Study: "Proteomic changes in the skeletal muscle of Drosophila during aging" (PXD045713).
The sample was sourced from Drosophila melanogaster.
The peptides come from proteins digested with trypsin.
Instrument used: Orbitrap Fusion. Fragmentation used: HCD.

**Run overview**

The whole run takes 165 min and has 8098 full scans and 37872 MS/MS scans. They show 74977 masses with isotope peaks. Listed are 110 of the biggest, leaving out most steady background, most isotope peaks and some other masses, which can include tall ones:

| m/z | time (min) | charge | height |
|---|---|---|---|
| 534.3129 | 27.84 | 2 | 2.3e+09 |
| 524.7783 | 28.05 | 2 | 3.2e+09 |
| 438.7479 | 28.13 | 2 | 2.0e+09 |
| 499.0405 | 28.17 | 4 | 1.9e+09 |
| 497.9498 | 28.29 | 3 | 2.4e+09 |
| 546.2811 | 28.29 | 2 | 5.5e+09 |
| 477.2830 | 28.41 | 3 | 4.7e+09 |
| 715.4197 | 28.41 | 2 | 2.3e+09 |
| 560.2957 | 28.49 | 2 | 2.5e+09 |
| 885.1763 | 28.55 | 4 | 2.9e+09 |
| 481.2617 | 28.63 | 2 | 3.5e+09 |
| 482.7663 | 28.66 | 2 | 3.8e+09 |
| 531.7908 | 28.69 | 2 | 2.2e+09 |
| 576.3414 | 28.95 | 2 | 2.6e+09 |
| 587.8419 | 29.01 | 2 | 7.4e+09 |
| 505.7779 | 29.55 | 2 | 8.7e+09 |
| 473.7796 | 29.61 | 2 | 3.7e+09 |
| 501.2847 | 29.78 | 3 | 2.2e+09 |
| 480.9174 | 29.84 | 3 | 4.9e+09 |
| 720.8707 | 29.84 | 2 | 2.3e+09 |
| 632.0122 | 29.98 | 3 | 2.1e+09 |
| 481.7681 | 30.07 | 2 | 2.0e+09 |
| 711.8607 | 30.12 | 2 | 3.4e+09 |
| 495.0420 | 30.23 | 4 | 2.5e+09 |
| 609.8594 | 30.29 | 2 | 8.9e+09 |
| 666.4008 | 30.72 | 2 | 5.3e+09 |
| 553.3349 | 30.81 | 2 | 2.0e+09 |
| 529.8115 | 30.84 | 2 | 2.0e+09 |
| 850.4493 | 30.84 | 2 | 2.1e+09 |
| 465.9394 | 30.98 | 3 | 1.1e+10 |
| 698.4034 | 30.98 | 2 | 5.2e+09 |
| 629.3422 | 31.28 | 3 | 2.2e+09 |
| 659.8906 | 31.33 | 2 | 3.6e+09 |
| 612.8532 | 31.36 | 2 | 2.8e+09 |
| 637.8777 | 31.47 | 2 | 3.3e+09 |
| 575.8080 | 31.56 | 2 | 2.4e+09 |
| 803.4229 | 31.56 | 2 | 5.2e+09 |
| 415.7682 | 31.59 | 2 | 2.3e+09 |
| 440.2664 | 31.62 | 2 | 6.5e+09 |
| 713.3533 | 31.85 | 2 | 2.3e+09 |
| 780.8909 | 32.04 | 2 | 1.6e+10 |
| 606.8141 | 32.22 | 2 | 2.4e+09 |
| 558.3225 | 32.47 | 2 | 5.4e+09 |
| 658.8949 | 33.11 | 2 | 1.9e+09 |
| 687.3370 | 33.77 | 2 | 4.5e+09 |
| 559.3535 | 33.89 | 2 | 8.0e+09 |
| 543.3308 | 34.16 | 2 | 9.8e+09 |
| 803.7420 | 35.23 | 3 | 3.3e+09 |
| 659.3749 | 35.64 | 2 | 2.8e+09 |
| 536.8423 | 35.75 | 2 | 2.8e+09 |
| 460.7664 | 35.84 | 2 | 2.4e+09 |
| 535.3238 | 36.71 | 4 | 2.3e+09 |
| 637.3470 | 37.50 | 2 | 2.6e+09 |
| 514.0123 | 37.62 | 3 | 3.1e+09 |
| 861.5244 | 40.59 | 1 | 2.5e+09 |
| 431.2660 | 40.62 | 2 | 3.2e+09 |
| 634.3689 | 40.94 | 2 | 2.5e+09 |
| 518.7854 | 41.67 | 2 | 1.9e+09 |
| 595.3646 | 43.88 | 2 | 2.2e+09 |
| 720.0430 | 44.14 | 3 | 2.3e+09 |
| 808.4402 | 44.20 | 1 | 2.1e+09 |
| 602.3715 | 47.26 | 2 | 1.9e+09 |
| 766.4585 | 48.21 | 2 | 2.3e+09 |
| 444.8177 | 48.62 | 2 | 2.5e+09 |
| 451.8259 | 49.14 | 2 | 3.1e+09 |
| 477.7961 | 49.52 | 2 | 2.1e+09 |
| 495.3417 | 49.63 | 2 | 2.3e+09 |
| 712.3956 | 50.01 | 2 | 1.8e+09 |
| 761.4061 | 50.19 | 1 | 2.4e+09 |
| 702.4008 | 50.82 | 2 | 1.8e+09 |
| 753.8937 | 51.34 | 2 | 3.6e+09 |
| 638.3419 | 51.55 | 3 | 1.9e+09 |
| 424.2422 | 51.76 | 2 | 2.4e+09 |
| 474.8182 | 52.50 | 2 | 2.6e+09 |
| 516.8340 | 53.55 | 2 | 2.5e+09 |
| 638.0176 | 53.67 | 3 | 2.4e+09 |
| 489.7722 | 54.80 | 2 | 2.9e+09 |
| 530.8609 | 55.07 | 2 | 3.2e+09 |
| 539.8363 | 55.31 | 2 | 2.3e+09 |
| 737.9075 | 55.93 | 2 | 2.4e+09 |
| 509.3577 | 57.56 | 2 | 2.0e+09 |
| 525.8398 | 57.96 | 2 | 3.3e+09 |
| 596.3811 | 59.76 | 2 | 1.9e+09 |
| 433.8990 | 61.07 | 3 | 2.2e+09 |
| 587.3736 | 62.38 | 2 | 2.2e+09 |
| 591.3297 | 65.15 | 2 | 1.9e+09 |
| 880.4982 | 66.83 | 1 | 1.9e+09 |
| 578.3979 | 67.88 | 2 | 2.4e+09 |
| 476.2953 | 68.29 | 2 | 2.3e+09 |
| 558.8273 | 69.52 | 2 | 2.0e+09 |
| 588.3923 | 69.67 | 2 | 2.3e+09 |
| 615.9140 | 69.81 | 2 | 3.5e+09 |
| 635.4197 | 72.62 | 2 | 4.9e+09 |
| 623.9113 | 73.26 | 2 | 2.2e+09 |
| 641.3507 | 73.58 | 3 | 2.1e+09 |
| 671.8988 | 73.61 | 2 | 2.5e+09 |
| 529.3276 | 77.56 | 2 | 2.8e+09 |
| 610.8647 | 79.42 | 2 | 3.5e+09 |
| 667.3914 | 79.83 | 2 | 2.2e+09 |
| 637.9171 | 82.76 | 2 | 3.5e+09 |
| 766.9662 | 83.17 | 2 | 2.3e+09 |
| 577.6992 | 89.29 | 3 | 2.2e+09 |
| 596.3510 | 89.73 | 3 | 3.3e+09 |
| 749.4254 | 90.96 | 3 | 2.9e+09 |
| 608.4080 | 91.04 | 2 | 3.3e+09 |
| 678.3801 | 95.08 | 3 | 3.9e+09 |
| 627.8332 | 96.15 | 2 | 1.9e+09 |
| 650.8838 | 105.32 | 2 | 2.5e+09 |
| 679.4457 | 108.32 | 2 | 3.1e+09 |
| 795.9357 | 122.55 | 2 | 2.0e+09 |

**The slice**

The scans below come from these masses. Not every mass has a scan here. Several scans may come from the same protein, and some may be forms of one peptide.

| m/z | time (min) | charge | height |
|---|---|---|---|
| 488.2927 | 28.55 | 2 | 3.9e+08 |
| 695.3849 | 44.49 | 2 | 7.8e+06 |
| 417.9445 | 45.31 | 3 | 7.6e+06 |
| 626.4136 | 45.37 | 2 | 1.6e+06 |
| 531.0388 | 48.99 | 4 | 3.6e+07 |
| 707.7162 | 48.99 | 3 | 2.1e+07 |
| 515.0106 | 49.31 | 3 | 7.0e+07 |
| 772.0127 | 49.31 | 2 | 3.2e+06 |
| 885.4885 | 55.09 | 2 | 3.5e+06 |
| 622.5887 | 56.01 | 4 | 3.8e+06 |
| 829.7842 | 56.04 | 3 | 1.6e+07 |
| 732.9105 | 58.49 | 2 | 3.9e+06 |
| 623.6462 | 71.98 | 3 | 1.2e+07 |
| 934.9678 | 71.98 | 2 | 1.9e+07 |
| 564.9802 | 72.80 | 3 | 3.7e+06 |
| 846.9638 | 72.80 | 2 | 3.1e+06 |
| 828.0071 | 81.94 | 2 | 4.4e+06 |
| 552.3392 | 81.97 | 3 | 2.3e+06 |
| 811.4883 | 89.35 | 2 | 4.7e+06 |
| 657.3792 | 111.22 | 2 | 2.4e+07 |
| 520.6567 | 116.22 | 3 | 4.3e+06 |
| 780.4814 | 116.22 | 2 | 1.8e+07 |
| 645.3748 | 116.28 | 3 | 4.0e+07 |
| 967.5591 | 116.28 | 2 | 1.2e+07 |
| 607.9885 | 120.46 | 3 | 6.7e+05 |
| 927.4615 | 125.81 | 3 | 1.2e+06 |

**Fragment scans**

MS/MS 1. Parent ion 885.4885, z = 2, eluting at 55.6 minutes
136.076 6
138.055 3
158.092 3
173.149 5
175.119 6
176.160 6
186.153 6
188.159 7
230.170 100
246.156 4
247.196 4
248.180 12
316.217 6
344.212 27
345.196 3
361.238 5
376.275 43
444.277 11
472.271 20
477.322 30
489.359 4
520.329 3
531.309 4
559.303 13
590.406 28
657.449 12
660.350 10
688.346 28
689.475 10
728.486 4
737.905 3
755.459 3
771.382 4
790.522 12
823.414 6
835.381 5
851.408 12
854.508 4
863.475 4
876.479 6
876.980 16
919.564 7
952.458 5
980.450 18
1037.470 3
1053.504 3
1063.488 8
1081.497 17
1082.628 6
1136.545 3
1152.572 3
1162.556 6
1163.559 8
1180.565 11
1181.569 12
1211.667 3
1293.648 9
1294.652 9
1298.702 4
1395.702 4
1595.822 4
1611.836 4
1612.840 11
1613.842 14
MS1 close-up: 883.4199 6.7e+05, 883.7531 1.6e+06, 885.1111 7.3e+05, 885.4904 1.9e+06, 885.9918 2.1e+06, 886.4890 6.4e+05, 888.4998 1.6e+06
Marked peaks:
whole tag: 230.170
y1: 376.275
y2: 477.322
y3: 590.406
b4: 688.346
b1: 344.212
b2: 472.271
b6: 980.450
b7: 1081.497
precursor-17^2: 876.980
b3: 559.303
y5: 790.522
b5: 851.408
b8+i: 1181.569
a2: 444.277
b8: 1180.565
y4: 689.475
a4: 660.350
b9+i: 1294.652
b9: 1293.648
b7-18: 1063.488
b8-18+i: 1163.559
y6: 919.564
y7: 1082.628
a5: 823.414
imm. Y: 136.076
a1: 316.217
b8-18: 1162.556
precursor-18^2: 876.479
a6: 952.458
y9: 1298.702
a3: 531.309
y8: 1211.667
a7: 1053.504
a8: 1152.572
Ranked matches: {"[+229.1629]-NQSEYETVLTK[+229.1629]": 0.99}
Source protein: V-type proton ATPase subunit E (Vha26, P54611)

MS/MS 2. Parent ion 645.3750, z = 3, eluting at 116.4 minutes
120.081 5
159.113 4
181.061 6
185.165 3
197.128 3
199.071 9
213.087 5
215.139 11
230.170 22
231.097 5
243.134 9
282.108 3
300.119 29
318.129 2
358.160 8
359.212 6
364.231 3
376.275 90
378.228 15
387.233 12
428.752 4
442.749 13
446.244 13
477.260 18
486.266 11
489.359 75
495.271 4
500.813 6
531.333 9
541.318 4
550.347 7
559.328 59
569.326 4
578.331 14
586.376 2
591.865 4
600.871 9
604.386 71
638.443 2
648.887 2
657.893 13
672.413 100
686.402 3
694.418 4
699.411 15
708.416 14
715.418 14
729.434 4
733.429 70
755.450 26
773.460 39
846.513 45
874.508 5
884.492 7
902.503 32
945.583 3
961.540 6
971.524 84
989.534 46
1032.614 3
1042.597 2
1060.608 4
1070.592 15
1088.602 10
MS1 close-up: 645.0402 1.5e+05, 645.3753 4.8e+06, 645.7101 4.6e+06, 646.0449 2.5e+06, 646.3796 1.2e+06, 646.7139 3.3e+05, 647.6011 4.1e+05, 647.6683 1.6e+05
Marked peaks:
b4: 672.413
y1: 376.275
b7-18: 971.524
y2: 489.359
y3: 604.386
y4: 733.429
b3: 559.328
b7: 989.534
y5: 846.513
b5: 773.460
b6: 902.503
internal-TES-18: 300.119
b5-18: 755.450
whole tag: 230.170
b8-18: 1070.592
y4-18: 715.418
b2: 446.244
internal-LT: 215.139
b8: 1088.602
a3: 531.333
internal-LE: 243.134
internal-LED: 358.160
b6-18: 884.492
b1: 359.212
a7: 961.540
internal-TE: 231.097
internal-TE-18: 213.087
a6: 874.508
a8: 1060.608
b3-18: 541.318
y6: 945.583
internal-LT-18: 197.128
y7: 1032.614
y3-18: 586.376
internal-TES: 318.129
Ranked matches: {"[+229.1629]-ESLLTESVLEDIK[+229.1629]": 0.99}
Source protein: Actin-related protein 10, isoform A (Arp10, Q9VWE8)

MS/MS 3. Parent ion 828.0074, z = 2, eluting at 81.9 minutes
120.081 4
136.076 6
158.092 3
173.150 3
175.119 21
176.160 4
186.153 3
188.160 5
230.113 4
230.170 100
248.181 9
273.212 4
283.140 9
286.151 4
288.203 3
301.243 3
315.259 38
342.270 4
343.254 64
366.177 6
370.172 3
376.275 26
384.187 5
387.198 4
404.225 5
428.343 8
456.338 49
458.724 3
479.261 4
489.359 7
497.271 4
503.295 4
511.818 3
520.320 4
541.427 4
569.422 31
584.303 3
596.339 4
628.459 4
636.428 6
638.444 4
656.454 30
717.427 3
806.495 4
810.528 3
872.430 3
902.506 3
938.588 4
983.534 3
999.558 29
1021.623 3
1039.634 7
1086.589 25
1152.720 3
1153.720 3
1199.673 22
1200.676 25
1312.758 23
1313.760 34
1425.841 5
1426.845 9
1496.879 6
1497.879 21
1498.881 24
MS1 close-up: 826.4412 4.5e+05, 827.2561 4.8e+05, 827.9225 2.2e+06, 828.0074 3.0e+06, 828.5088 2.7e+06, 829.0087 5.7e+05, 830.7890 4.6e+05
Marked peaks:
whole tag: 230.170
b1: 343.254
b2: 456.338
a1: 315.259
y12+i: 1313.760
b3: 569.422
b4: 656.454
y9: 999.558
y10: 1086.589
y11+i: 1200.676
y12: 1312.758
y11: 1199.673
y1: 175.119
internal-PGQ: 283.140
a2: 428.343
b8: 1039.634
internal-PGQT: 384.187
y3: 404.225
y3-17: 387.198
a4: 628.459
b7: 938.588
internal-QT: 230.113
b4-18: 638.444
y2-17: 286.151
a3: 541.427
y4: 503.295
internal-PGQTIV: 596.339
internal-PGQTI: 497.271
y8: 902.506
b9+i: 1153.720
b6: 810.528
y1-17: 158.092
b9: 1152.720
y6: 717.427
internal-SPGQ: 370.172
b8-18: 1021.623
Ranked matches: {"[+229.1629]-IILSPGQTIVTQR": 0.99}
Source protein: Nucleosome-remodeling factor subunit NURF301 (E(bx), Q9W0T1)

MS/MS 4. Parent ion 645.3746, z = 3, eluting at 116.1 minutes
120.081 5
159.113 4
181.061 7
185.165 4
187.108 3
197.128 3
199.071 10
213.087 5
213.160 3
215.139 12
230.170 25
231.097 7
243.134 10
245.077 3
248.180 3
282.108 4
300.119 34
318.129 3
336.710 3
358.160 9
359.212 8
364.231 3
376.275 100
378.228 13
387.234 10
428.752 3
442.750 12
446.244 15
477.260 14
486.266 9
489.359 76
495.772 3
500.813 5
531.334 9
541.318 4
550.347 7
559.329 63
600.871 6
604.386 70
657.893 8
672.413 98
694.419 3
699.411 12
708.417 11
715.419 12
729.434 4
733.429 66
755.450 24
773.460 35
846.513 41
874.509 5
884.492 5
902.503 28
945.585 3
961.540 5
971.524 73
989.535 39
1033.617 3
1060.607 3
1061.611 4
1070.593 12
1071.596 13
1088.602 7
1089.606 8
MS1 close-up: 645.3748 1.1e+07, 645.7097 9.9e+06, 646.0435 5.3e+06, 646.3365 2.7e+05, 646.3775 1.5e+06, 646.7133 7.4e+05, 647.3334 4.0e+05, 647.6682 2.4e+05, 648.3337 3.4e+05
The same precursor as scan 2 and at about the same time. The peaks in common include scan 2's b7, b8, y1, y2, y3, y4, y5 and y6.
Marked peaks:
y1: 376.275
b4: 672.413
y2: 489.359
b7-18: 971.524
y3: 604.386
y4: 733.429
b3: 559.329
y5: 846.513
b7: 989.535
b5: 773.460
internal-TES-18: 300.119
b6: 902.503
whole tag: 230.170
b5-18: 755.450
b2: 446.244
b8-18+i: 1071.596
y4-18: 715.419
b8-18: 1070.593
internal-LT: 215.139
internal-LE: 243.134
internal-LED: 358.160
a3: 531.334
b1: 359.212
b8+i: 1089.606
b8: 1088.602
internal-TE: 231.097
internal-TE-18: 213.087
a6: 874.509
a7: 961.540
b6-18: 884.492
internal-SV-28: 159.113
internal-VL-28: 185.165
a8+i: 1061.611
b3-18: 541.318
internal-LT-18: 197.128
a8: 1060.607
internal-TES: 318.129
internal-SV: 187.108
internal-ED: 245.077
internal-VL: 213.160
y6: 945.585
Ranked matches: {"[+229.1629]-ESLLTESVLEDIK[+229.1629]": 0.99}
Source protein: Actin-related protein 10, isoform A (Arp10, Q9VWE8)

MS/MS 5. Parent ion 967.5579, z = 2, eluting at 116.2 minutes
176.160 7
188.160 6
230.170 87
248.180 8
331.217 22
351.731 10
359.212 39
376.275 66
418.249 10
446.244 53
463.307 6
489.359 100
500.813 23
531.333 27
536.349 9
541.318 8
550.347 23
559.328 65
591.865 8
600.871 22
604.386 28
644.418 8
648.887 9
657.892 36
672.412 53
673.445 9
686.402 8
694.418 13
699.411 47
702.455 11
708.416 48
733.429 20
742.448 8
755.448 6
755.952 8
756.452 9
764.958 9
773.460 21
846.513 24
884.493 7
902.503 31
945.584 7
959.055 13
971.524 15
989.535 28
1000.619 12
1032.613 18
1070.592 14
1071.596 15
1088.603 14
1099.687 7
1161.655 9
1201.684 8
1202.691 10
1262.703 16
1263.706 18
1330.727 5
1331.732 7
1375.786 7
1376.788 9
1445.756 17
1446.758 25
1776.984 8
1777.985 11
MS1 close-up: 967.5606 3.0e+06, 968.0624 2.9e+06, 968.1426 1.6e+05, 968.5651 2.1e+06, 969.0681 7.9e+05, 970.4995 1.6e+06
The same neutral mass as scan 4, at another charge and at about the same time. Recurring here: that scan's b7, b8, y1, y2, y3, y4, y5 and y6.
Marked peaks:
y2: 489.359
whole tag: 230.170
y1: 376.275
b3: 559.328
b4: 672.412
b2: 446.244
b1: 359.212
b6: 902.503
y3: 604.386
b7: 989.535
a3: 531.333
b11+i: 1446.758
y5: 846.513
a1: 331.217
b5: 773.460
y4: 733.429
y9+i: 1263.706
y7: 1032.613
b11: 1445.756
y9: 1262.703
b8-18+i: 1071.596
b7-18: 971.524
b8-18: 1070.592
b8: 1088.603
a2: 418.249
b9+i: 1202.691
y10+i: 1376.788
y8: 1161.655
a4: 644.418
b3-18: 541.318
b9: 1201.684
y6: 945.584
b6-18: 884.493
b10+i: 1331.732
y10: 1375.786
b5-18: 755.448
b10: 1330.727
Ranked matches: {"[+229.1629]-ESLLTESVLEDIK[+229.1629]": 0.99}
Source protein: Actin-related protein 10, isoform A (Arp10, Q9VWE8)

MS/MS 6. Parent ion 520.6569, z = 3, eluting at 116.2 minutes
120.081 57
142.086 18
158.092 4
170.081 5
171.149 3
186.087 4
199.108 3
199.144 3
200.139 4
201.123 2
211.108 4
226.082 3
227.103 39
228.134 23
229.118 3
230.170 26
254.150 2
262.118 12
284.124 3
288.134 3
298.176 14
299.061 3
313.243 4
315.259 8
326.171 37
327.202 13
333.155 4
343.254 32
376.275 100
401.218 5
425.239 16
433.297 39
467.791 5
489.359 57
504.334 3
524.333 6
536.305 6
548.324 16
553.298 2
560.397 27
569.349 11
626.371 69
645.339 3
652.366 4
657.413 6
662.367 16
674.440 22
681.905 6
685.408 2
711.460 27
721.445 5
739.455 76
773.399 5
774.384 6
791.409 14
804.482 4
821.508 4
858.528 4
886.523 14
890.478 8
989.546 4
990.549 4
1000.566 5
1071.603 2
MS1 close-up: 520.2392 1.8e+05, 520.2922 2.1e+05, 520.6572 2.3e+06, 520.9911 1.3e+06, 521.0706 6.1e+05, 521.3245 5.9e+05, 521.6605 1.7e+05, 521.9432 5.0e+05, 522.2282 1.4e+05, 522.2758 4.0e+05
Marked peaks:
y1: 376.275
b5: 739.455
b4: 626.371
imm. F: 120.081
y2: 489.359
internal-PE: 227.103
b1: 343.254
a5: 711.460
y3: 560.397
whole tag: 230.170
y4: 674.440
b6: 886.523
internal-FN: 262.118
b3: 569.349
a1: 315.259
y4-17: 657.413
b7: 1000.566
b5-18: 721.445
internal-NA: 186.087
internal-NA-28: 158.092
a6: 858.528
internal-FNA: 333.155
y5-17: 804.482
y5: 821.508
internal-PE-28: 199.108
internal-PEG: 284.124
b8: 1071.603
Ranked matches: {"[+229.1629]-LPEGLFNAIK[+229.1629]": 0.99}
Source protein: Neuropathy target esterase sws (sws, Q9U969)

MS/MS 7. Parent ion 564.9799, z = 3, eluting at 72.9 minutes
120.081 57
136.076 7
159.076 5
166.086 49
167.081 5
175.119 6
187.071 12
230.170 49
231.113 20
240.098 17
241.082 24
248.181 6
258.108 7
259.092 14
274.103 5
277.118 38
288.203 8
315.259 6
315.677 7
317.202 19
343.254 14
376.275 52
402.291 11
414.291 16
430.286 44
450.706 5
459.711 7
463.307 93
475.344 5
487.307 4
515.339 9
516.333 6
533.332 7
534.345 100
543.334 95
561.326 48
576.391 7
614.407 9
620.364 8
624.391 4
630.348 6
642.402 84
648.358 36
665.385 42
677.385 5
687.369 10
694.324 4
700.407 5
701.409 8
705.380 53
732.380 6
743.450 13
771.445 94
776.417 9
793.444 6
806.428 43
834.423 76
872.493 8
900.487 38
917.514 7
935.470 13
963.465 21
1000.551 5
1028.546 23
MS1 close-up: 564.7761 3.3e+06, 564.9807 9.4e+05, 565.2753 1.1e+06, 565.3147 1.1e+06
Marked peaks:
y3: 534.345
b3: 543.334
b5: 771.445
y2: 463.307
b4: 642.402
y1: 376.275
whole tag: 230.170
y4: 665.385
b6: 900.487
y4-17: 648.358
internal-EE-18: 241.082
b7: 1028.546
internal-EQ-18: 240.098
b2: 414.291
internal-EE: 259.092
b1: 343.254
a5: 743.450
y5-17: 776.417
a4: 614.407
a3: 515.339
a6: 872.493
internal-EQ: 258.108
y3-18: 516.333
y5: 793.444
a1: 315.259
a7: 1000.551
internal-AS: 159.076
b4-18: 624.391
Ranked matches: {"[+229.1629]-LAEVEEQMASK[+229.1629]": 0.99}
Source protein: Nucleosome-remodeling factor subunit NURF301 (E(bx), Q9W0T1)

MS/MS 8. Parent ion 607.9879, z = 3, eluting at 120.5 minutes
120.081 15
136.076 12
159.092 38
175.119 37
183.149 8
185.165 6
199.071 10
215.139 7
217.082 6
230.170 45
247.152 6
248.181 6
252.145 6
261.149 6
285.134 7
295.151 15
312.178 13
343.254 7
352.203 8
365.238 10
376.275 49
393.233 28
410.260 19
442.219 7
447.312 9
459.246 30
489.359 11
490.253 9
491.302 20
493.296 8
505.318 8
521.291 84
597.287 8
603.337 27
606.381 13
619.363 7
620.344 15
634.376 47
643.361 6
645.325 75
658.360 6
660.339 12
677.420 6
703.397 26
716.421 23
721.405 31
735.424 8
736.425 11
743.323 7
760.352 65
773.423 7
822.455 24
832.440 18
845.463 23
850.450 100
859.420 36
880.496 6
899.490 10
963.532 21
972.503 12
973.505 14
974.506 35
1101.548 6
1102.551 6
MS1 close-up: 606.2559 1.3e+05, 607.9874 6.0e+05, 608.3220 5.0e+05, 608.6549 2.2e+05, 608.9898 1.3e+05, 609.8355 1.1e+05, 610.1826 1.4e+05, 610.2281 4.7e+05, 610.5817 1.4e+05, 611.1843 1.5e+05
Marked peaks:
b5: 850.450
b2: 521.291
y4: 645.325
y5: 760.352
b3: 634.376
whole tag: 230.170
imm. W: 159.092
y1: 175.119
y6: 859.420
b4: 721.405
y3: 459.246
b1: 393.233
b4-18: 703.397
a5: 822.455
b6: 963.532
b5-18: 832.440
imm. F: 120.081
y2-17: 295.151
y7+i: 973.505
y2: 312.178
a3: 606.381
imm. Y: 136.076
y7: 972.503
internal-SE-18: 199.071
a1: 365.238
a2: 493.296
y5-17: 743.323
internal-FH: 285.134
y3-17: 442.219
y8+i: 1102.551
internal-SE: 217.082
y8: 1101.548
Ranked matches: {"[+229.1629]-YQLSELVDWFHR": 0.99}
Source protein: NADH dehydrogenase [ubiquinone] 1 alpha subcomplex subunit 9, mitochondrial (CG6020-RA, A0A024E3A5)

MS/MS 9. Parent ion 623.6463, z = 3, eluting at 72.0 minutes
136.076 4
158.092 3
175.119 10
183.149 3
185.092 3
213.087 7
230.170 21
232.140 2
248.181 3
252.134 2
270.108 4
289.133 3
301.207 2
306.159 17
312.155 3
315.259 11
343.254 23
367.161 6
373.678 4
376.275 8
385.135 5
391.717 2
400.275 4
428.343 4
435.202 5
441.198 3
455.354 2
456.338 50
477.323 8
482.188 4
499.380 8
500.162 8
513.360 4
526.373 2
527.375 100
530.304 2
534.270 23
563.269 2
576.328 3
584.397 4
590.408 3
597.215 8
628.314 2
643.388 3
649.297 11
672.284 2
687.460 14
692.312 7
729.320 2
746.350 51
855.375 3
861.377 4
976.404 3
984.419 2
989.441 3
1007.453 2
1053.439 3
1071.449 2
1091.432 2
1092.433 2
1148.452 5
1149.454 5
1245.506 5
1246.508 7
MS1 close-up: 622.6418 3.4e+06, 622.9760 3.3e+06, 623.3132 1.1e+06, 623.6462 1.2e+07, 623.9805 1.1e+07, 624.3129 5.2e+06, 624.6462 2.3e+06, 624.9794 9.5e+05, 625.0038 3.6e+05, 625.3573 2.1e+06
Marked peaks:
b3: 527.375
y6: 746.350
b2: 456.338
b1: 343.254
y4: 534.270
whole tag: 230.170
y2: 306.159
y5: 649.297
a1: 315.259
y1: 175.119
internal-PPGDDD: 597.215
a3: 499.380
internal-PGDDD: 500.162
internal-DP: 213.087
y11+i: 1246.508
internal-PPGD: 367.161
y10+i: 1149.454
internal-PGDD: 385.135
y11: 1245.506
y3: 435.202
y10: 1148.452
y7: 861.377
internal-PPGDD: 482.188
y6^2: 373.678
internal-PGD: 270.108
a2: 428.343
y1-17: 158.092
internal-PDVE: 441.198
y8: 976.404
internal-PDV: 312.155
y2-17: 289.133
internal-DP-28: 185.092
internal-PPG: 252.134
y6-17: 729.320
y9+i: 1092.433
y9: 1091.432
Ranked matches: {"[+229.1629]-ILAPPGDDDPDVEMR": 0.99}
Source protein: GH09980p (pot, Q9VYS2)

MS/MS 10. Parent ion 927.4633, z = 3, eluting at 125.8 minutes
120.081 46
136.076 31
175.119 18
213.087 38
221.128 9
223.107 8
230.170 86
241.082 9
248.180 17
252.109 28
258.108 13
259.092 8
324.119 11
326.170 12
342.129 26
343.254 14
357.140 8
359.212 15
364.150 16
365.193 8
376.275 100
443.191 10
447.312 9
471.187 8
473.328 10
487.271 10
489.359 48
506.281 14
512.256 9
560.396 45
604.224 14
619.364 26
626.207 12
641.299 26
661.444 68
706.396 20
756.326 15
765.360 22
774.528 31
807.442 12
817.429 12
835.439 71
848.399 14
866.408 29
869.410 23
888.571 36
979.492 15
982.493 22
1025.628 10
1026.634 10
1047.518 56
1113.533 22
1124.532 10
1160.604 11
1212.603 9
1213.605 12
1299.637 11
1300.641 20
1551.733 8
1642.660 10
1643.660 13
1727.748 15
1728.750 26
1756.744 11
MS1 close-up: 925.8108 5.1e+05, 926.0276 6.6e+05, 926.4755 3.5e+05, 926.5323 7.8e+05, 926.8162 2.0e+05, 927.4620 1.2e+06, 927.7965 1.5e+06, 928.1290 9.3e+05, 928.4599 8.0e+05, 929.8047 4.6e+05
Marked peaks:
whole tag: 230.170
b5: 835.439
b7: 1047.518
imm. F: 120.081
imm. Y: 136.076
internal-EPD: 342.129
b3: 619.364
y5: 641.299
y7: 869.410
y8: 982.493
y9: 1113.533
b4: 706.396
y1: 175.119
b1: 359.212
y6: 756.326
b2: 506.281
internal-PDL: 326.170
y10+i: 1213.605
a5: 807.442
b5-18: 817.429
b8: 1160.604
y11: 1299.637
internal-EPD-18: 324.119
y4: 512.256
y10: 1212.603
Ranked matches: {"[+229.1629]-EFLSEPDLASYSVMIIDEAHER": 0.99}
Source protein: RNA helicase (l(2)37Cb, Q9VIZ3)

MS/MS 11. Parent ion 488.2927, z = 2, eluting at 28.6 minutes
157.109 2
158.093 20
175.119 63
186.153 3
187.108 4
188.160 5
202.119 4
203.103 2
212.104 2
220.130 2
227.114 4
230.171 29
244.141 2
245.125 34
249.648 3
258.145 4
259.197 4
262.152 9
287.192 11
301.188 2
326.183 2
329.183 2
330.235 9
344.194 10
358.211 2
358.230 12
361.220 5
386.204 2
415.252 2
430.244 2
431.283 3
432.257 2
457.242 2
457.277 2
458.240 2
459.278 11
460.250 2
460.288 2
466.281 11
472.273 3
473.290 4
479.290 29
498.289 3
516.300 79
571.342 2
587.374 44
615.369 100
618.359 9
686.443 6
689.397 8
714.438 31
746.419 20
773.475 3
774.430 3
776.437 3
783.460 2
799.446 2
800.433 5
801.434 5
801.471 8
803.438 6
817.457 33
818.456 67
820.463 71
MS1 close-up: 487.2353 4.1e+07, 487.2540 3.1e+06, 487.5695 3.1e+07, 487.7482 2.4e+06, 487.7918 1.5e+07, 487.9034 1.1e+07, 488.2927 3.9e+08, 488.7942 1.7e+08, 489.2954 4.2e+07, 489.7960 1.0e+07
Marked peaks:
b5: 615.369
b4: 516.300
y1: 175.119
a5: 587.374
y2-17: 245.125
b6: 714.438
whole tag: 230.171
precursor-18^2: 479.290
y1-17: 158.093
b2: 358.230
b1: 287.192
b3: 459.278
y3-17: 344.194
y6: 618.359
y2: 262.152
a2: 330.235
b7: 801.471
y7: 689.397
a6: 686.443
y3: 361.220
internal-TGV: 258.145
internal-VS: 187.108
a1: 259.197
a3: 431.283
a7: 773.475
b4-18: 498.289
b7-18: 783.460
internal-ATGV: 329.183
y2-18: 244.141
y1-18: 157.109
y4: 460.288
Ranked matches: {"[+229.1629]-GATGVVSR": 0.99}
Source protein: ATPase family AAA domain-containing protein 3A homolog (bor, Q9VEX6)

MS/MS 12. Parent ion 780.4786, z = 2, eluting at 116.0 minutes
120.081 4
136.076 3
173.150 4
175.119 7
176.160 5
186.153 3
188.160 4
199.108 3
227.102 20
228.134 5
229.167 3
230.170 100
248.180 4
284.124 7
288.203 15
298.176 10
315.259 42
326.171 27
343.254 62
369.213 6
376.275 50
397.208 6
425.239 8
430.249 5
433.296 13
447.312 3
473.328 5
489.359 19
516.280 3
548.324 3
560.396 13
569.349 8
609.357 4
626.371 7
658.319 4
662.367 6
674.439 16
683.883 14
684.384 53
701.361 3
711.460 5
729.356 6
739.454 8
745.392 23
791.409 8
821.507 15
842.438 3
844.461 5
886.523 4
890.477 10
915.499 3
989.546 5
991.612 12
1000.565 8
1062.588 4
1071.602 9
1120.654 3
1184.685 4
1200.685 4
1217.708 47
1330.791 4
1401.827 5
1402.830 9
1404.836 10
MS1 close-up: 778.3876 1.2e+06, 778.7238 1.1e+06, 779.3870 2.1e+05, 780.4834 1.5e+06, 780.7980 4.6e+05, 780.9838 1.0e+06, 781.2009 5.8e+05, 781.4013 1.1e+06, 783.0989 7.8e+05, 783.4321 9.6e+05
Same neutral mass as scan 6, in a different charge state and at about the same time. Shared peaks include scan 6's b6, b7, b8, y1, y2, y3, y4 and y5.
Marked peaks:
whole tag: 230.170
b1: 343.254
y1: 376.275
y9: 1217.708
a1: 315.259
internal-PE: 227.102
y2: 489.359
y4: 674.439
y5: 821.507
y3: 560.396
y7: 991.612
b8: 1071.602
b5: 739.454
b3: 569.349
b7: 1000.565
internal-PEG: 284.124
b4: 626.371
internal-PEGL: 397.208
a5: 711.460
imm. F: 120.081
b6: 886.523
b9: 1184.685
y9-17: 1200.685
y9^2: 609.357
internal-PEGLFN: 658.319
y8: 1120.654
internal-PE-28: 199.108
Ranked matches: {"[+229.1629]-LPEGLFNAIK[+229.1629]": 0.99}
Source protein: Neuropathy target esterase sws (sws, Q9U969)

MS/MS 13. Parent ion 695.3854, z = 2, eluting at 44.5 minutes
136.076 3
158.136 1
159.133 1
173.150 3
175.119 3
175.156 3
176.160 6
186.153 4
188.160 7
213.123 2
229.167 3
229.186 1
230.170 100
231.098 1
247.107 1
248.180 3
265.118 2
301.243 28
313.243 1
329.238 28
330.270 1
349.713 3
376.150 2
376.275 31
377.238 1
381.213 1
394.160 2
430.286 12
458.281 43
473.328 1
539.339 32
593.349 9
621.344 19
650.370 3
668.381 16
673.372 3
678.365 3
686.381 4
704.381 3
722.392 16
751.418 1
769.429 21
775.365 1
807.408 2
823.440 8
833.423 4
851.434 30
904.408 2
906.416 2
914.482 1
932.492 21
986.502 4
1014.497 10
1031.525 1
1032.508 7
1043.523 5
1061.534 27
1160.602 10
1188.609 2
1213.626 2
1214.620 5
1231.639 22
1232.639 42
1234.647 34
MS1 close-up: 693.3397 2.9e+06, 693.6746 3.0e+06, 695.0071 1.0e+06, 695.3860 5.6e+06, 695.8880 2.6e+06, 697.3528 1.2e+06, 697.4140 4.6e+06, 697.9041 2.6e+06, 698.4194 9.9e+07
Marked peaks:
whole tag: 230.170
b2: 458.281
y2: 539.339
y1: 376.275
b5: 851.434
a1: 301.243
b1: 329.238
y6: 1061.534
y4: 769.429
y5: 932.492
b3: 621.344
y3: 668.381
b4: 722.392
a2: 430.286
b6: 1014.497
a3: 593.349
a5: 823.440
y6-18: 1043.523
a6: 986.502
precursor-18^2: 686.381
b5-18: 833.423
y3-18: 650.370
b4-18: 704.381
imm. Y: 136.076
internal-EYT-18: 376.150
internal-EYT: 394.160
internal-YT: 265.118
internal-YT-18: 247.107
y5-18: 914.482
y4-18: 751.418
internal-TE: 231.098
Ranked matches: {"[+229.1629]-VEYTEYK[+229.1629]": 0.99}
Source protein: RE58741p (CG3532, Q32KE8)

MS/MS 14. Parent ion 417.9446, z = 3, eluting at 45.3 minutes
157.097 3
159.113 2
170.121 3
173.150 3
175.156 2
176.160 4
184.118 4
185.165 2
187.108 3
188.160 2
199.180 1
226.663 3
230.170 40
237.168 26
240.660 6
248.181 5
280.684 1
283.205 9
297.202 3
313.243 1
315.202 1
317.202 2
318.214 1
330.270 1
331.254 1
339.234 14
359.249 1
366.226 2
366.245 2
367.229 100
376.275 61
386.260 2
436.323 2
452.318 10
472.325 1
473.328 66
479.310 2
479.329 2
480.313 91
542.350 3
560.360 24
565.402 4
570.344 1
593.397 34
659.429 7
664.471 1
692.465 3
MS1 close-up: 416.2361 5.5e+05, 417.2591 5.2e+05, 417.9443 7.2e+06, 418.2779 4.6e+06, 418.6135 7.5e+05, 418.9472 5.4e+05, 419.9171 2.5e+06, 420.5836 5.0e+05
Marked peaks:
b1: 367.229
b2: 480.313
y2: 473.328
y1: 376.275
whole tag: 230.170
b3: 593.397
y2^2: 237.168
y3: 560.360
a1: 339.234
a2: 452.318
y4: 659.429
b2^2: 240.660
b1^2: 184.118
a3: 565.402
y3-18: 542.350
b4: 692.465
internal-VS: 187.108
b3^2: 297.202
internal-VS-28: 159.113
y1-17: 359.249
a4: 664.471
y3^2: 280.684
Ranked matches: {"[+229.1629]-HLLVSPK[+229.1629]": 0.99}
Source protein: Actin-related protein 10, isoform A (Arp10, Q9VWE8)

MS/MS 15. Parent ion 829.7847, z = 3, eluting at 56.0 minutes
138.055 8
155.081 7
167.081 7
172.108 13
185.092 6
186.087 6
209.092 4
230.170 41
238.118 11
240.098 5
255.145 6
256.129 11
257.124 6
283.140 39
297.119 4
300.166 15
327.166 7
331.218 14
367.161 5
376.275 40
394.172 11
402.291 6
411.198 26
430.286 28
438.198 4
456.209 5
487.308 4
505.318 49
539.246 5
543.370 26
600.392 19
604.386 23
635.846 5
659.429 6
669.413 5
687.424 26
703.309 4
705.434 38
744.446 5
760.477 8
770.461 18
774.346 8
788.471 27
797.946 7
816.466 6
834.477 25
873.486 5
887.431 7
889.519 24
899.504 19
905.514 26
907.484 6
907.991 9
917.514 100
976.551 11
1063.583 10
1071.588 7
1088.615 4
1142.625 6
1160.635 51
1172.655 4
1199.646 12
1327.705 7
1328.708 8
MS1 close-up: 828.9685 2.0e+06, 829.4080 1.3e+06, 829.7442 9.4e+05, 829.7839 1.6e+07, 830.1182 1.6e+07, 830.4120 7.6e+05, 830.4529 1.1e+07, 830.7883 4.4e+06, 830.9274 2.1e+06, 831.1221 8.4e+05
Marked peaks:
b7: 917.514
y9: 1160.635
y2: 505.318
whole tag: 230.170
y1: 376.275
internal-PGQ: 283.140
y4: 705.434
b2: 430.286
b6: 788.471
b3: 543.370
b5: 687.424
internal-PGQQ: 411.198
y6: 905.514
y5: 834.477
a7: 889.519
y3: 604.386
b4: 600.392
b7-18: 899.504
b6-18: 770.461
b1: 331.218
b10: 1199.646
internal-PSA-18: 238.118
internal-PSA: 256.129
y7: 976.551
y8: 1063.583
a6: 760.477
b11+i: 1328.708
internal-PSAA: 327.166
b9: 1071.588
b11: 1327.705
internal-PG: 155.081
internal-PS-18: 167.081
y5-18: 816.466
a5: 659.429
y9-18: 1142.625
internal-GQ: 186.087
internal-PS: 185.092
internal-QQ: 257.124
a2: 402.291
internal-PSAAE: 456.209
b5-18: 669.413
y10-18^2: 635.846
y2-18: 487.308
Ranked matches: {"[+229.1629]-TVLGSTEPGQQPSAAETVEK[+229.1629]": 0.99}
Source protein: General vesicular transport factor p115 (p115, Q9W3N6)

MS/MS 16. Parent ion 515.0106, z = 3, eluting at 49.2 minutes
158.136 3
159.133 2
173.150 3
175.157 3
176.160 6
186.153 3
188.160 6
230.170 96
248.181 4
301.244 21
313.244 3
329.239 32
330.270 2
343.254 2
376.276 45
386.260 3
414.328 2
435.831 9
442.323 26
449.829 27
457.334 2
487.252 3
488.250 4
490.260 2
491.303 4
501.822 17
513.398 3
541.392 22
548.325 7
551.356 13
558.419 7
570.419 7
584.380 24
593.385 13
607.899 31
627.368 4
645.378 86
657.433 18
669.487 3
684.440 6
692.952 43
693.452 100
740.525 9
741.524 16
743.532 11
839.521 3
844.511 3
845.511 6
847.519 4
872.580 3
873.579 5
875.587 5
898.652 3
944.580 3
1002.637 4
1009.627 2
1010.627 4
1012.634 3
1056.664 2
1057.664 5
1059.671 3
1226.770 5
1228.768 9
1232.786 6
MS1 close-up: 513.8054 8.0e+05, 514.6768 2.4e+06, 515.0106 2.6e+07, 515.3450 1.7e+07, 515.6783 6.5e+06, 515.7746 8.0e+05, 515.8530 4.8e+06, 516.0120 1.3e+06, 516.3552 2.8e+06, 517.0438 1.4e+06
Marked peaks:
whole tag: 230.170
y4: 645.378
y1: 376.276
b1: 329.239
y7^2: 607.899
b4^2: 449.829
b2: 442.323
b7^2: 584.380
b3: 541.392
a1: 301.244
y5^2: 501.822
y6^2: 551.356
y3: 548.325
internal-LVK[+229.1629]: 570.419
y2: 491.303
y5: 1002.637
y4-18: 627.368
a3: 513.398
b4: 898.652
a2: 414.328
internal-VK[+229.1629]: 457.334
Ranked matches: {"[+229.1629]-VLVK[+229.1629]PGDK[+229.1629]": 0.99}
Source protein: GM14617p (Mccc1, Q9V9T5)

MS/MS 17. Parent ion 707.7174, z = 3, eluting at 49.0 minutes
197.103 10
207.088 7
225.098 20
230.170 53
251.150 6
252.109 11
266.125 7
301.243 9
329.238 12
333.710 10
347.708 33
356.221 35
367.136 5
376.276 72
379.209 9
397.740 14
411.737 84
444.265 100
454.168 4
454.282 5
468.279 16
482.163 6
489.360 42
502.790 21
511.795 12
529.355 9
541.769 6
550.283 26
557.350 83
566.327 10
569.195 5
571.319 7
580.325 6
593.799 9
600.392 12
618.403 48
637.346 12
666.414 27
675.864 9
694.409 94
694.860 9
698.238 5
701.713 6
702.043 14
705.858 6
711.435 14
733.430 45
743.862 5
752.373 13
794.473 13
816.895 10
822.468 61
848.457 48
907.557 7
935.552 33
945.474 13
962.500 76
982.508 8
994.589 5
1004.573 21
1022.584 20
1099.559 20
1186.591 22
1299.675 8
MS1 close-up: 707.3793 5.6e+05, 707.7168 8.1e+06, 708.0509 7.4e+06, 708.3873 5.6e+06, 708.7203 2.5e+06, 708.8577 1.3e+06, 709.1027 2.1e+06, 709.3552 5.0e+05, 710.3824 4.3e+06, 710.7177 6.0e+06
Marked peaks:
b2: 444.265
b4: 694.409
b5^2: 411.737
b3: 557.350
y6: 962.500
y1: 376.276
b5: 822.468
whole tag: 230.170
y5: 848.457
y3: 618.403
y4: 733.430
y2: 489.360
b4^2: 347.708
b6: 935.552
a4: 666.414
y7^2: 550.283
y8: 1186.591
b7-18^2: 502.790
b7-18: 1004.573
internal-SH: 225.098
y7: 1099.559
b7: 1022.584
b6^2: 468.279
precursor-17^3: 702.043
b11^2: 752.373
y6-17: 945.474
a5: 794.473
b7^2: 511.795
y3-18: 600.392
b9^2: 637.346
b1: 329.238
internal-HN: 252.109
internal-SH-28: 197.103
b12^2: 816.895
b10^2: 694.860
y8^2: 593.799
a3: 529.355
internal-LHQ: 379.209
a1: 301.243
y9: 1299.675
b8-18^2: 571.319
a6: 907.557
internal-SH-18: 207.088
internal-HQ: 266.125
b8^2: 580.325
internal-LH: 251.150
y10-17^2: 705.858
internal-HNDD: 482.163
precursor-18^3: 701.713
y7-17^2: 541.769
a7: 994.589
b11-17^2: 743.862
internal-HND: 367.136
internal-SHND: 454.168
Ranked matches: {"[+229.1629]-VDLHQLSHNDDEIK[+229.1629]": 0.99}
Source protein: Elongator complex protein 2 (Elp2, Q7K4B3)

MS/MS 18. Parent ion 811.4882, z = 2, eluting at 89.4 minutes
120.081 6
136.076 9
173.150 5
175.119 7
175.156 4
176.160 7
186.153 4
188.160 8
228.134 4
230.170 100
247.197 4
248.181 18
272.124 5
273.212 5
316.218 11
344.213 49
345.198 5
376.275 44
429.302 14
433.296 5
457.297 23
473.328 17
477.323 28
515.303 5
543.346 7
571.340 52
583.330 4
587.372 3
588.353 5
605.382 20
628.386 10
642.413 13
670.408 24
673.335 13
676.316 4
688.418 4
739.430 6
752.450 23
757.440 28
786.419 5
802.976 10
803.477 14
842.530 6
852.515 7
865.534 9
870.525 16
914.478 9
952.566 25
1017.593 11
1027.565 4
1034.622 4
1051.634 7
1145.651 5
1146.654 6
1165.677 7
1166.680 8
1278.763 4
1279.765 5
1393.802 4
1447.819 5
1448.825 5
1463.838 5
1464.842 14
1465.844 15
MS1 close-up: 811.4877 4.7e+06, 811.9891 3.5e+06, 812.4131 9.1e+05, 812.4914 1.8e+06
Marked peaks:
whole tag: 230.170
b3: 571.340
b1: 344.213
y1: 376.275
b5: 757.440
y2: 477.323
y6: 952.566
b4: 670.408
b2: 457.297
y4: 752.450
y3: 605.382
b6: 870.525
a2: 429.302
precursor-17^2+i: 803.477
a4: 642.413
a1: 316.218
b7: 1017.593
precursor-17^2: 802.976
y5: 865.534
y8+i: 1166.680
y8: 1165.677
y7: 1051.634
a3: 543.346
b6-18: 852.515
b5-18: 739.430
imm. F: 120.081
b8+i: 1146.654
a6: 842.530
b8: 1145.651
y9+i: 1279.765
y3-17: 588.353
y9: 1278.763
internal-LN: 228.134
y3-18: 587.372
Ranked matches: {"[+229.1629]-NLNVSLFQTK[+229.1629]": 0.99}
Source protein: RE58741p (CG3532, Q32KE8)

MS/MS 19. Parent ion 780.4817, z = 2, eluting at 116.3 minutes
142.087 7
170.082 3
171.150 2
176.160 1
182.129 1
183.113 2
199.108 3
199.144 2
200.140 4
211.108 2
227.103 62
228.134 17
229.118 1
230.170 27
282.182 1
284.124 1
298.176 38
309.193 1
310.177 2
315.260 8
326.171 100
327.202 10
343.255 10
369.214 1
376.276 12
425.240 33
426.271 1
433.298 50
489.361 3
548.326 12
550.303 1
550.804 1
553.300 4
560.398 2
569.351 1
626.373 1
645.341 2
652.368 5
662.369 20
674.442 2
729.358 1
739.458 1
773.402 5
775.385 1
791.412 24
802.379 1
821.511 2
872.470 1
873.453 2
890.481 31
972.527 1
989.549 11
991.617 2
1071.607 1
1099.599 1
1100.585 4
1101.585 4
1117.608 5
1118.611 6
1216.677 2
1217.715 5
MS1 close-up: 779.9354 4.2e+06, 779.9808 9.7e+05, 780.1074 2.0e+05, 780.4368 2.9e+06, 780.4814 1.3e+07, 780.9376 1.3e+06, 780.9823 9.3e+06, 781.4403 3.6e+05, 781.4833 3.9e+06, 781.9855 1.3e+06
The same neutral mass as scan 6, at another charge and at about the same time. The peaks in common include scan 6's b4, b5, b8, y1, y2, y3, y4 and y5.
Marked peaks:
whole tag: 230.170
y1: 376.276
b1: 343.255
a1: 315.260
y9: 1217.715
y2: 489.361
y4: 674.442
y3: 560.398
y5: 821.511
y7: 991.617
b5: 739.458
b3: 569.351
b8: 1071.607
b4: 626.373
Ranked matches: {"[+229.1629]-LPEGLFNAIK[+229.1629]": 0.90}
Source protein: Neuropathy target esterase sws (sws, Q9U969)

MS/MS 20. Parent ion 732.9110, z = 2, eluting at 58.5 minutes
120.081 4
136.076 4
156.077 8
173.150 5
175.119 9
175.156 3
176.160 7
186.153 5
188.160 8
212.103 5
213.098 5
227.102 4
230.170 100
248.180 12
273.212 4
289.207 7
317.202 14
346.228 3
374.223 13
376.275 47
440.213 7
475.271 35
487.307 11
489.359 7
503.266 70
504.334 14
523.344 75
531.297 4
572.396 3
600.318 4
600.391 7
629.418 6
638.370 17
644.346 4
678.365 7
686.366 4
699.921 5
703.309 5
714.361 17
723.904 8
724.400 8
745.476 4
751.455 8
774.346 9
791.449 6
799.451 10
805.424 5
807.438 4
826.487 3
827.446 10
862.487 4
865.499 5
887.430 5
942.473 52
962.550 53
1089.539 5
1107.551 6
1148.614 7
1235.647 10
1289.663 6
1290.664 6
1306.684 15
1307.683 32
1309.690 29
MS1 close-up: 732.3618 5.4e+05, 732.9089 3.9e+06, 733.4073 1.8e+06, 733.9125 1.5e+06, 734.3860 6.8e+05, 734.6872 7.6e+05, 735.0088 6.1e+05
Marked peaks:
whole tag: 230.170
y2: 523.344
b3: 503.266
y6: 962.550
b7: 942.473
y1: 376.275
a3: 475.271
y3: 638.370
b5: 714.361
b1: 317.202
b2: 374.223
b6: 827.446
a6: 799.451
precursor-17^2: 724.400
y4: 751.455
precursor-18^2: 723.904
a1: 289.207
y8: 1148.614
internal-PNLD: 440.213
b8: 1089.539
y5: 865.499
internal-PN: 212.103
a5: 686.366
b4: 600.318
imm. F: 120.081
internal-EP: 227.102
a2: 346.228
Ranked matches: {"[+229.1629]-SGEPNLDFK[+229.1629]": 0.99}
Source protein: Nucleosome-remodeling factor subunit NURF301 (E(bx), Q9W0T1)

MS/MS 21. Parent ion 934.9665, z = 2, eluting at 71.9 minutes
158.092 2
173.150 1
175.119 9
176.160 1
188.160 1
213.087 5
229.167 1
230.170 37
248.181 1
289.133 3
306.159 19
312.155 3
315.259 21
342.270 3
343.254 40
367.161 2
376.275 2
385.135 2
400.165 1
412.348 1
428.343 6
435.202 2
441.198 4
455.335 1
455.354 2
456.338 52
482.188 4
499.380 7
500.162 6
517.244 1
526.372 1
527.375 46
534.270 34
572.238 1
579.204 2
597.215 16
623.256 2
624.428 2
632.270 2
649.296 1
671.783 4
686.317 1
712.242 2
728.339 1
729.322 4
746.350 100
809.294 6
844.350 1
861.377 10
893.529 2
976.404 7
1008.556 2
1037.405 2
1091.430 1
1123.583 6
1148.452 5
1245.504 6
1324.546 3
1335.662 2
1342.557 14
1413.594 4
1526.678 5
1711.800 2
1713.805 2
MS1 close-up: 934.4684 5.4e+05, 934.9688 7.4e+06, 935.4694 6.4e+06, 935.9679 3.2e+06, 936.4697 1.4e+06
Same neutral mass as scan 9, at another charge and at about the same time. The peaks in common include scan 9's y4, y5, y6, y7, y8, y9, y10 and y11.
Marked peaks:
y6: 746.350
b2: 456.338
b3: 527.375
b1: 343.254
whole tag: 230.170
y4: 534.270
a1: 315.259
y2: 306.159
internal-PPGDDD: 597.215
y12: 1342.557
y7: 861.377
y1: 175.119
a3: 499.380
y8: 976.404
y11: 1245.504
b9: 1123.583
internal-PGDDD: 500.162
a2: 428.343
internal-DP: 213.087
y14: 1526.678
y10: 1148.452
y13: 1413.594
internal-PDVE: 441.198
internal-PPGDD: 482.188
y12^2: 671.783
y6-17: 729.322
y2-17: 289.133
y12-18: 1324.546
internal-PDV: 312.155
internal-PPGD: 367.161
y3: 435.202
internal-PGDD: 385.135
y11^2: 623.256
y1-17: 158.092
y5-17: 632.270
b4: 624.428
b7: 893.529
b11: 1335.662
b8: 1008.556
y5: 649.296
internal-PDVEM: 572.238
y7-17: 844.350
y6-18: 728.339
y9: 1091.430
y4-17: 517.244
Ranked matches: {"[+229.1629]-ILAPPGDDDPDVEMR": 0.99}
Source protein: GH09980p (pot, Q9VYS2)

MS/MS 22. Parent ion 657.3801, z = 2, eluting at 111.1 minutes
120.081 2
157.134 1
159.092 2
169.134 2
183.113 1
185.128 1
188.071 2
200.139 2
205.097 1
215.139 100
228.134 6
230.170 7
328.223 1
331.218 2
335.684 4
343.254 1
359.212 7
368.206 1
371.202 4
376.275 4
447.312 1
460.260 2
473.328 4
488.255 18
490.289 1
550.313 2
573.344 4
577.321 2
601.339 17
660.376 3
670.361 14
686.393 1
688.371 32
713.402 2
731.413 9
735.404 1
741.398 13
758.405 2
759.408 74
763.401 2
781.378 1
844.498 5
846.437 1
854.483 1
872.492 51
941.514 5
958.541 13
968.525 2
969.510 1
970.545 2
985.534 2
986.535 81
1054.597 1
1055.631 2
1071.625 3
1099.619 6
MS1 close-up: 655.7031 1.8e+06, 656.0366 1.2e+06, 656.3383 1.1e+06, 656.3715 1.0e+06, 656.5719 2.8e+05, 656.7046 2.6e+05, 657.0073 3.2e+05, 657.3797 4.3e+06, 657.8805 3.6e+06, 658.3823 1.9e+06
Marked peaks:
y2: 215.139
b7: 986.535
b5: 759.408
b6: 872.492
b4: 688.371
b2: 488.255
b3: 601.339
b4-18: 670.361
a7: 958.541
b5-18: 741.398
a5: 731.413
whole tag: 230.170
b1: 359.212
b8: 1099.619
internal-LN: 228.134
a6: 844.498
a3: 573.344
a4: 660.376
a8: 1071.625
a2: 460.260
b7-18: 968.525
a1: 331.218
internal-LN-28: 200.139
internal-AL: 185.128
y3: 328.223
internal-AL-28: 157.134
b6-18: 854.483
b7-17: 969.510
Ranked matches: {"[+229.1629]-EELSALNIPV": 0.99}
Source protein: H/ACA ribonucleoprotein complex subunit 2 (NHP2, Q9V3U2)

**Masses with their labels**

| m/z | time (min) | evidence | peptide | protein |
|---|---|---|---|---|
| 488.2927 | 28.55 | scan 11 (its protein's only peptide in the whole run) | [+229.1629]-GATGVVSR | bor (rests on one peptide) |
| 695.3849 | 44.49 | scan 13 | [+229.1629]-VEYTEYK[+229.1629] | RE58741p (Q32KE8) |
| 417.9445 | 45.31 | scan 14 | [+229.1629]-HLLVSPK[+229.1629] | Arp10 |
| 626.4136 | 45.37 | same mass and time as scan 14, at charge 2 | [+229.1629]-HLLVSPK[+229.1629] | Arp10 |
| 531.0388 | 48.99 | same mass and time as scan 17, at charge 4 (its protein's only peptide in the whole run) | [+229.1629]-VDLHQLSHNDDEIK[+229.1629] | Elp2 (rests on one peptide) |
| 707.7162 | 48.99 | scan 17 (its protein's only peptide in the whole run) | [+229.1629]-VDLHQLSHNDDEIK[+229.1629] | Elp2 (rests on one peptide) |
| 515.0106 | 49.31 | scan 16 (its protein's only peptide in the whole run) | [+229.1629]-VLVK[+229.1629]PGDK[+229.1629] | Mccc1 (rests on one peptide) |
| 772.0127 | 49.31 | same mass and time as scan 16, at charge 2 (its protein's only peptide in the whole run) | [+229.1629]-VLVK[+229.1629]PGDK[+229.1629] | Mccc1 (rests on one peptide) |
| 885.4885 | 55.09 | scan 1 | [+229.1629]-NQSEYETVLTK[+229.1629] | Vha26 |
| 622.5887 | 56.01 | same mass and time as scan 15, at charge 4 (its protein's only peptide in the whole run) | [+229.1629]-TVLGSTEPGQQPSAAETVEK[+229.1629] | p115 (rests on one peptide) |
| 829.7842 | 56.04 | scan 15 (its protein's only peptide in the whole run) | [+229.1629]-TVLGSTEPGQQPSAAETVEK[+229.1629] | p115 (rests on one peptide) |
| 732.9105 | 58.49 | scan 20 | [+229.1629]-SGEPNLDFK[+229.1629] | E(bx) |
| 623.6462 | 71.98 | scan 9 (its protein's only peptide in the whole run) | [+229.1629]-ILAPPGDDDPDVEMR | pot (rests on one peptide) |
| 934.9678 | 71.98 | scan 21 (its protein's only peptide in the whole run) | [+229.1629]-ILAPPGDDDPDVEMR | pot (rests on one peptide) |
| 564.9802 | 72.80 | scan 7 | [+229.1629]-LAEVEEQMASK[+229.1629] | E(bx) |
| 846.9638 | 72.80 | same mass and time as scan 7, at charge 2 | [+229.1629]-LAEVEEQMASK[+229.1629] | E(bx) |
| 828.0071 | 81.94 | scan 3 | [+229.1629]-IILSPGQTIVTQR | E(bx) |
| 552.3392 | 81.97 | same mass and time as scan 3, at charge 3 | [+229.1629]-IILSPGQTIVTQR | E(bx) |
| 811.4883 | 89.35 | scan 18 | [+229.1629]-NLNVSLFQTK[+229.1629] | RE58741p (Q32KE8) |
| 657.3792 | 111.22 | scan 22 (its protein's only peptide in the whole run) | [+229.1629]-EELSALNIPV | NHP2 (rests on one peptide) |
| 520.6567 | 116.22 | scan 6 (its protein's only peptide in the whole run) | [+229.1629]-LPEGLFNAIK[+229.1629] | sws (rests on one peptide) |
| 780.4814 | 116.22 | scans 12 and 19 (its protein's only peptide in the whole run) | [+229.1629]-LPEGLFNAIK[+229.1629] | sws (rests on one peptide) |
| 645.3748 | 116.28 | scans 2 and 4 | [+229.1629]-ESLLTESVLEDIK[+229.1629] | Arp10 |
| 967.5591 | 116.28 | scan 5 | [+229.1629]-ESLLTESVLEDIK[+229.1629] | Arp10 |
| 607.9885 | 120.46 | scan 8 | [+229.1629]-YQLSELVDWFHR | NADH dehydrogenase [ubiquinone] 1 alpha subcomplex subunit 9, mitochondrial (A0A024E3A5) |
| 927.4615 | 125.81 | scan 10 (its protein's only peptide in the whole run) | [+229.1629]-EFLSEPDLASYSVMIIDEAHER | l(2)37Cb (rests on one peptide) |

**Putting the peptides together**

- Scans 2, 4, 5 and 14: 2 peptides of Actin-related protein 10, isoform A (Arp10, Q9VWE8). These scans cover residues 76-82 and 183-195 of its 378 residues.
- Scans 3, 7 and 20: 3 peptides of Nucleosome-remodeling factor subunit NURF301 (E(bx), Q9W0T1). These scans cover residues 870-880, 1830-1842 and 2408-2416 of its 2669 residues.
- Scans 13 and 18: 2 peptides of RE58741p (CG3532, Q32KE8). These scans cover residues 359-368 and 751-757 of its 1135 residues.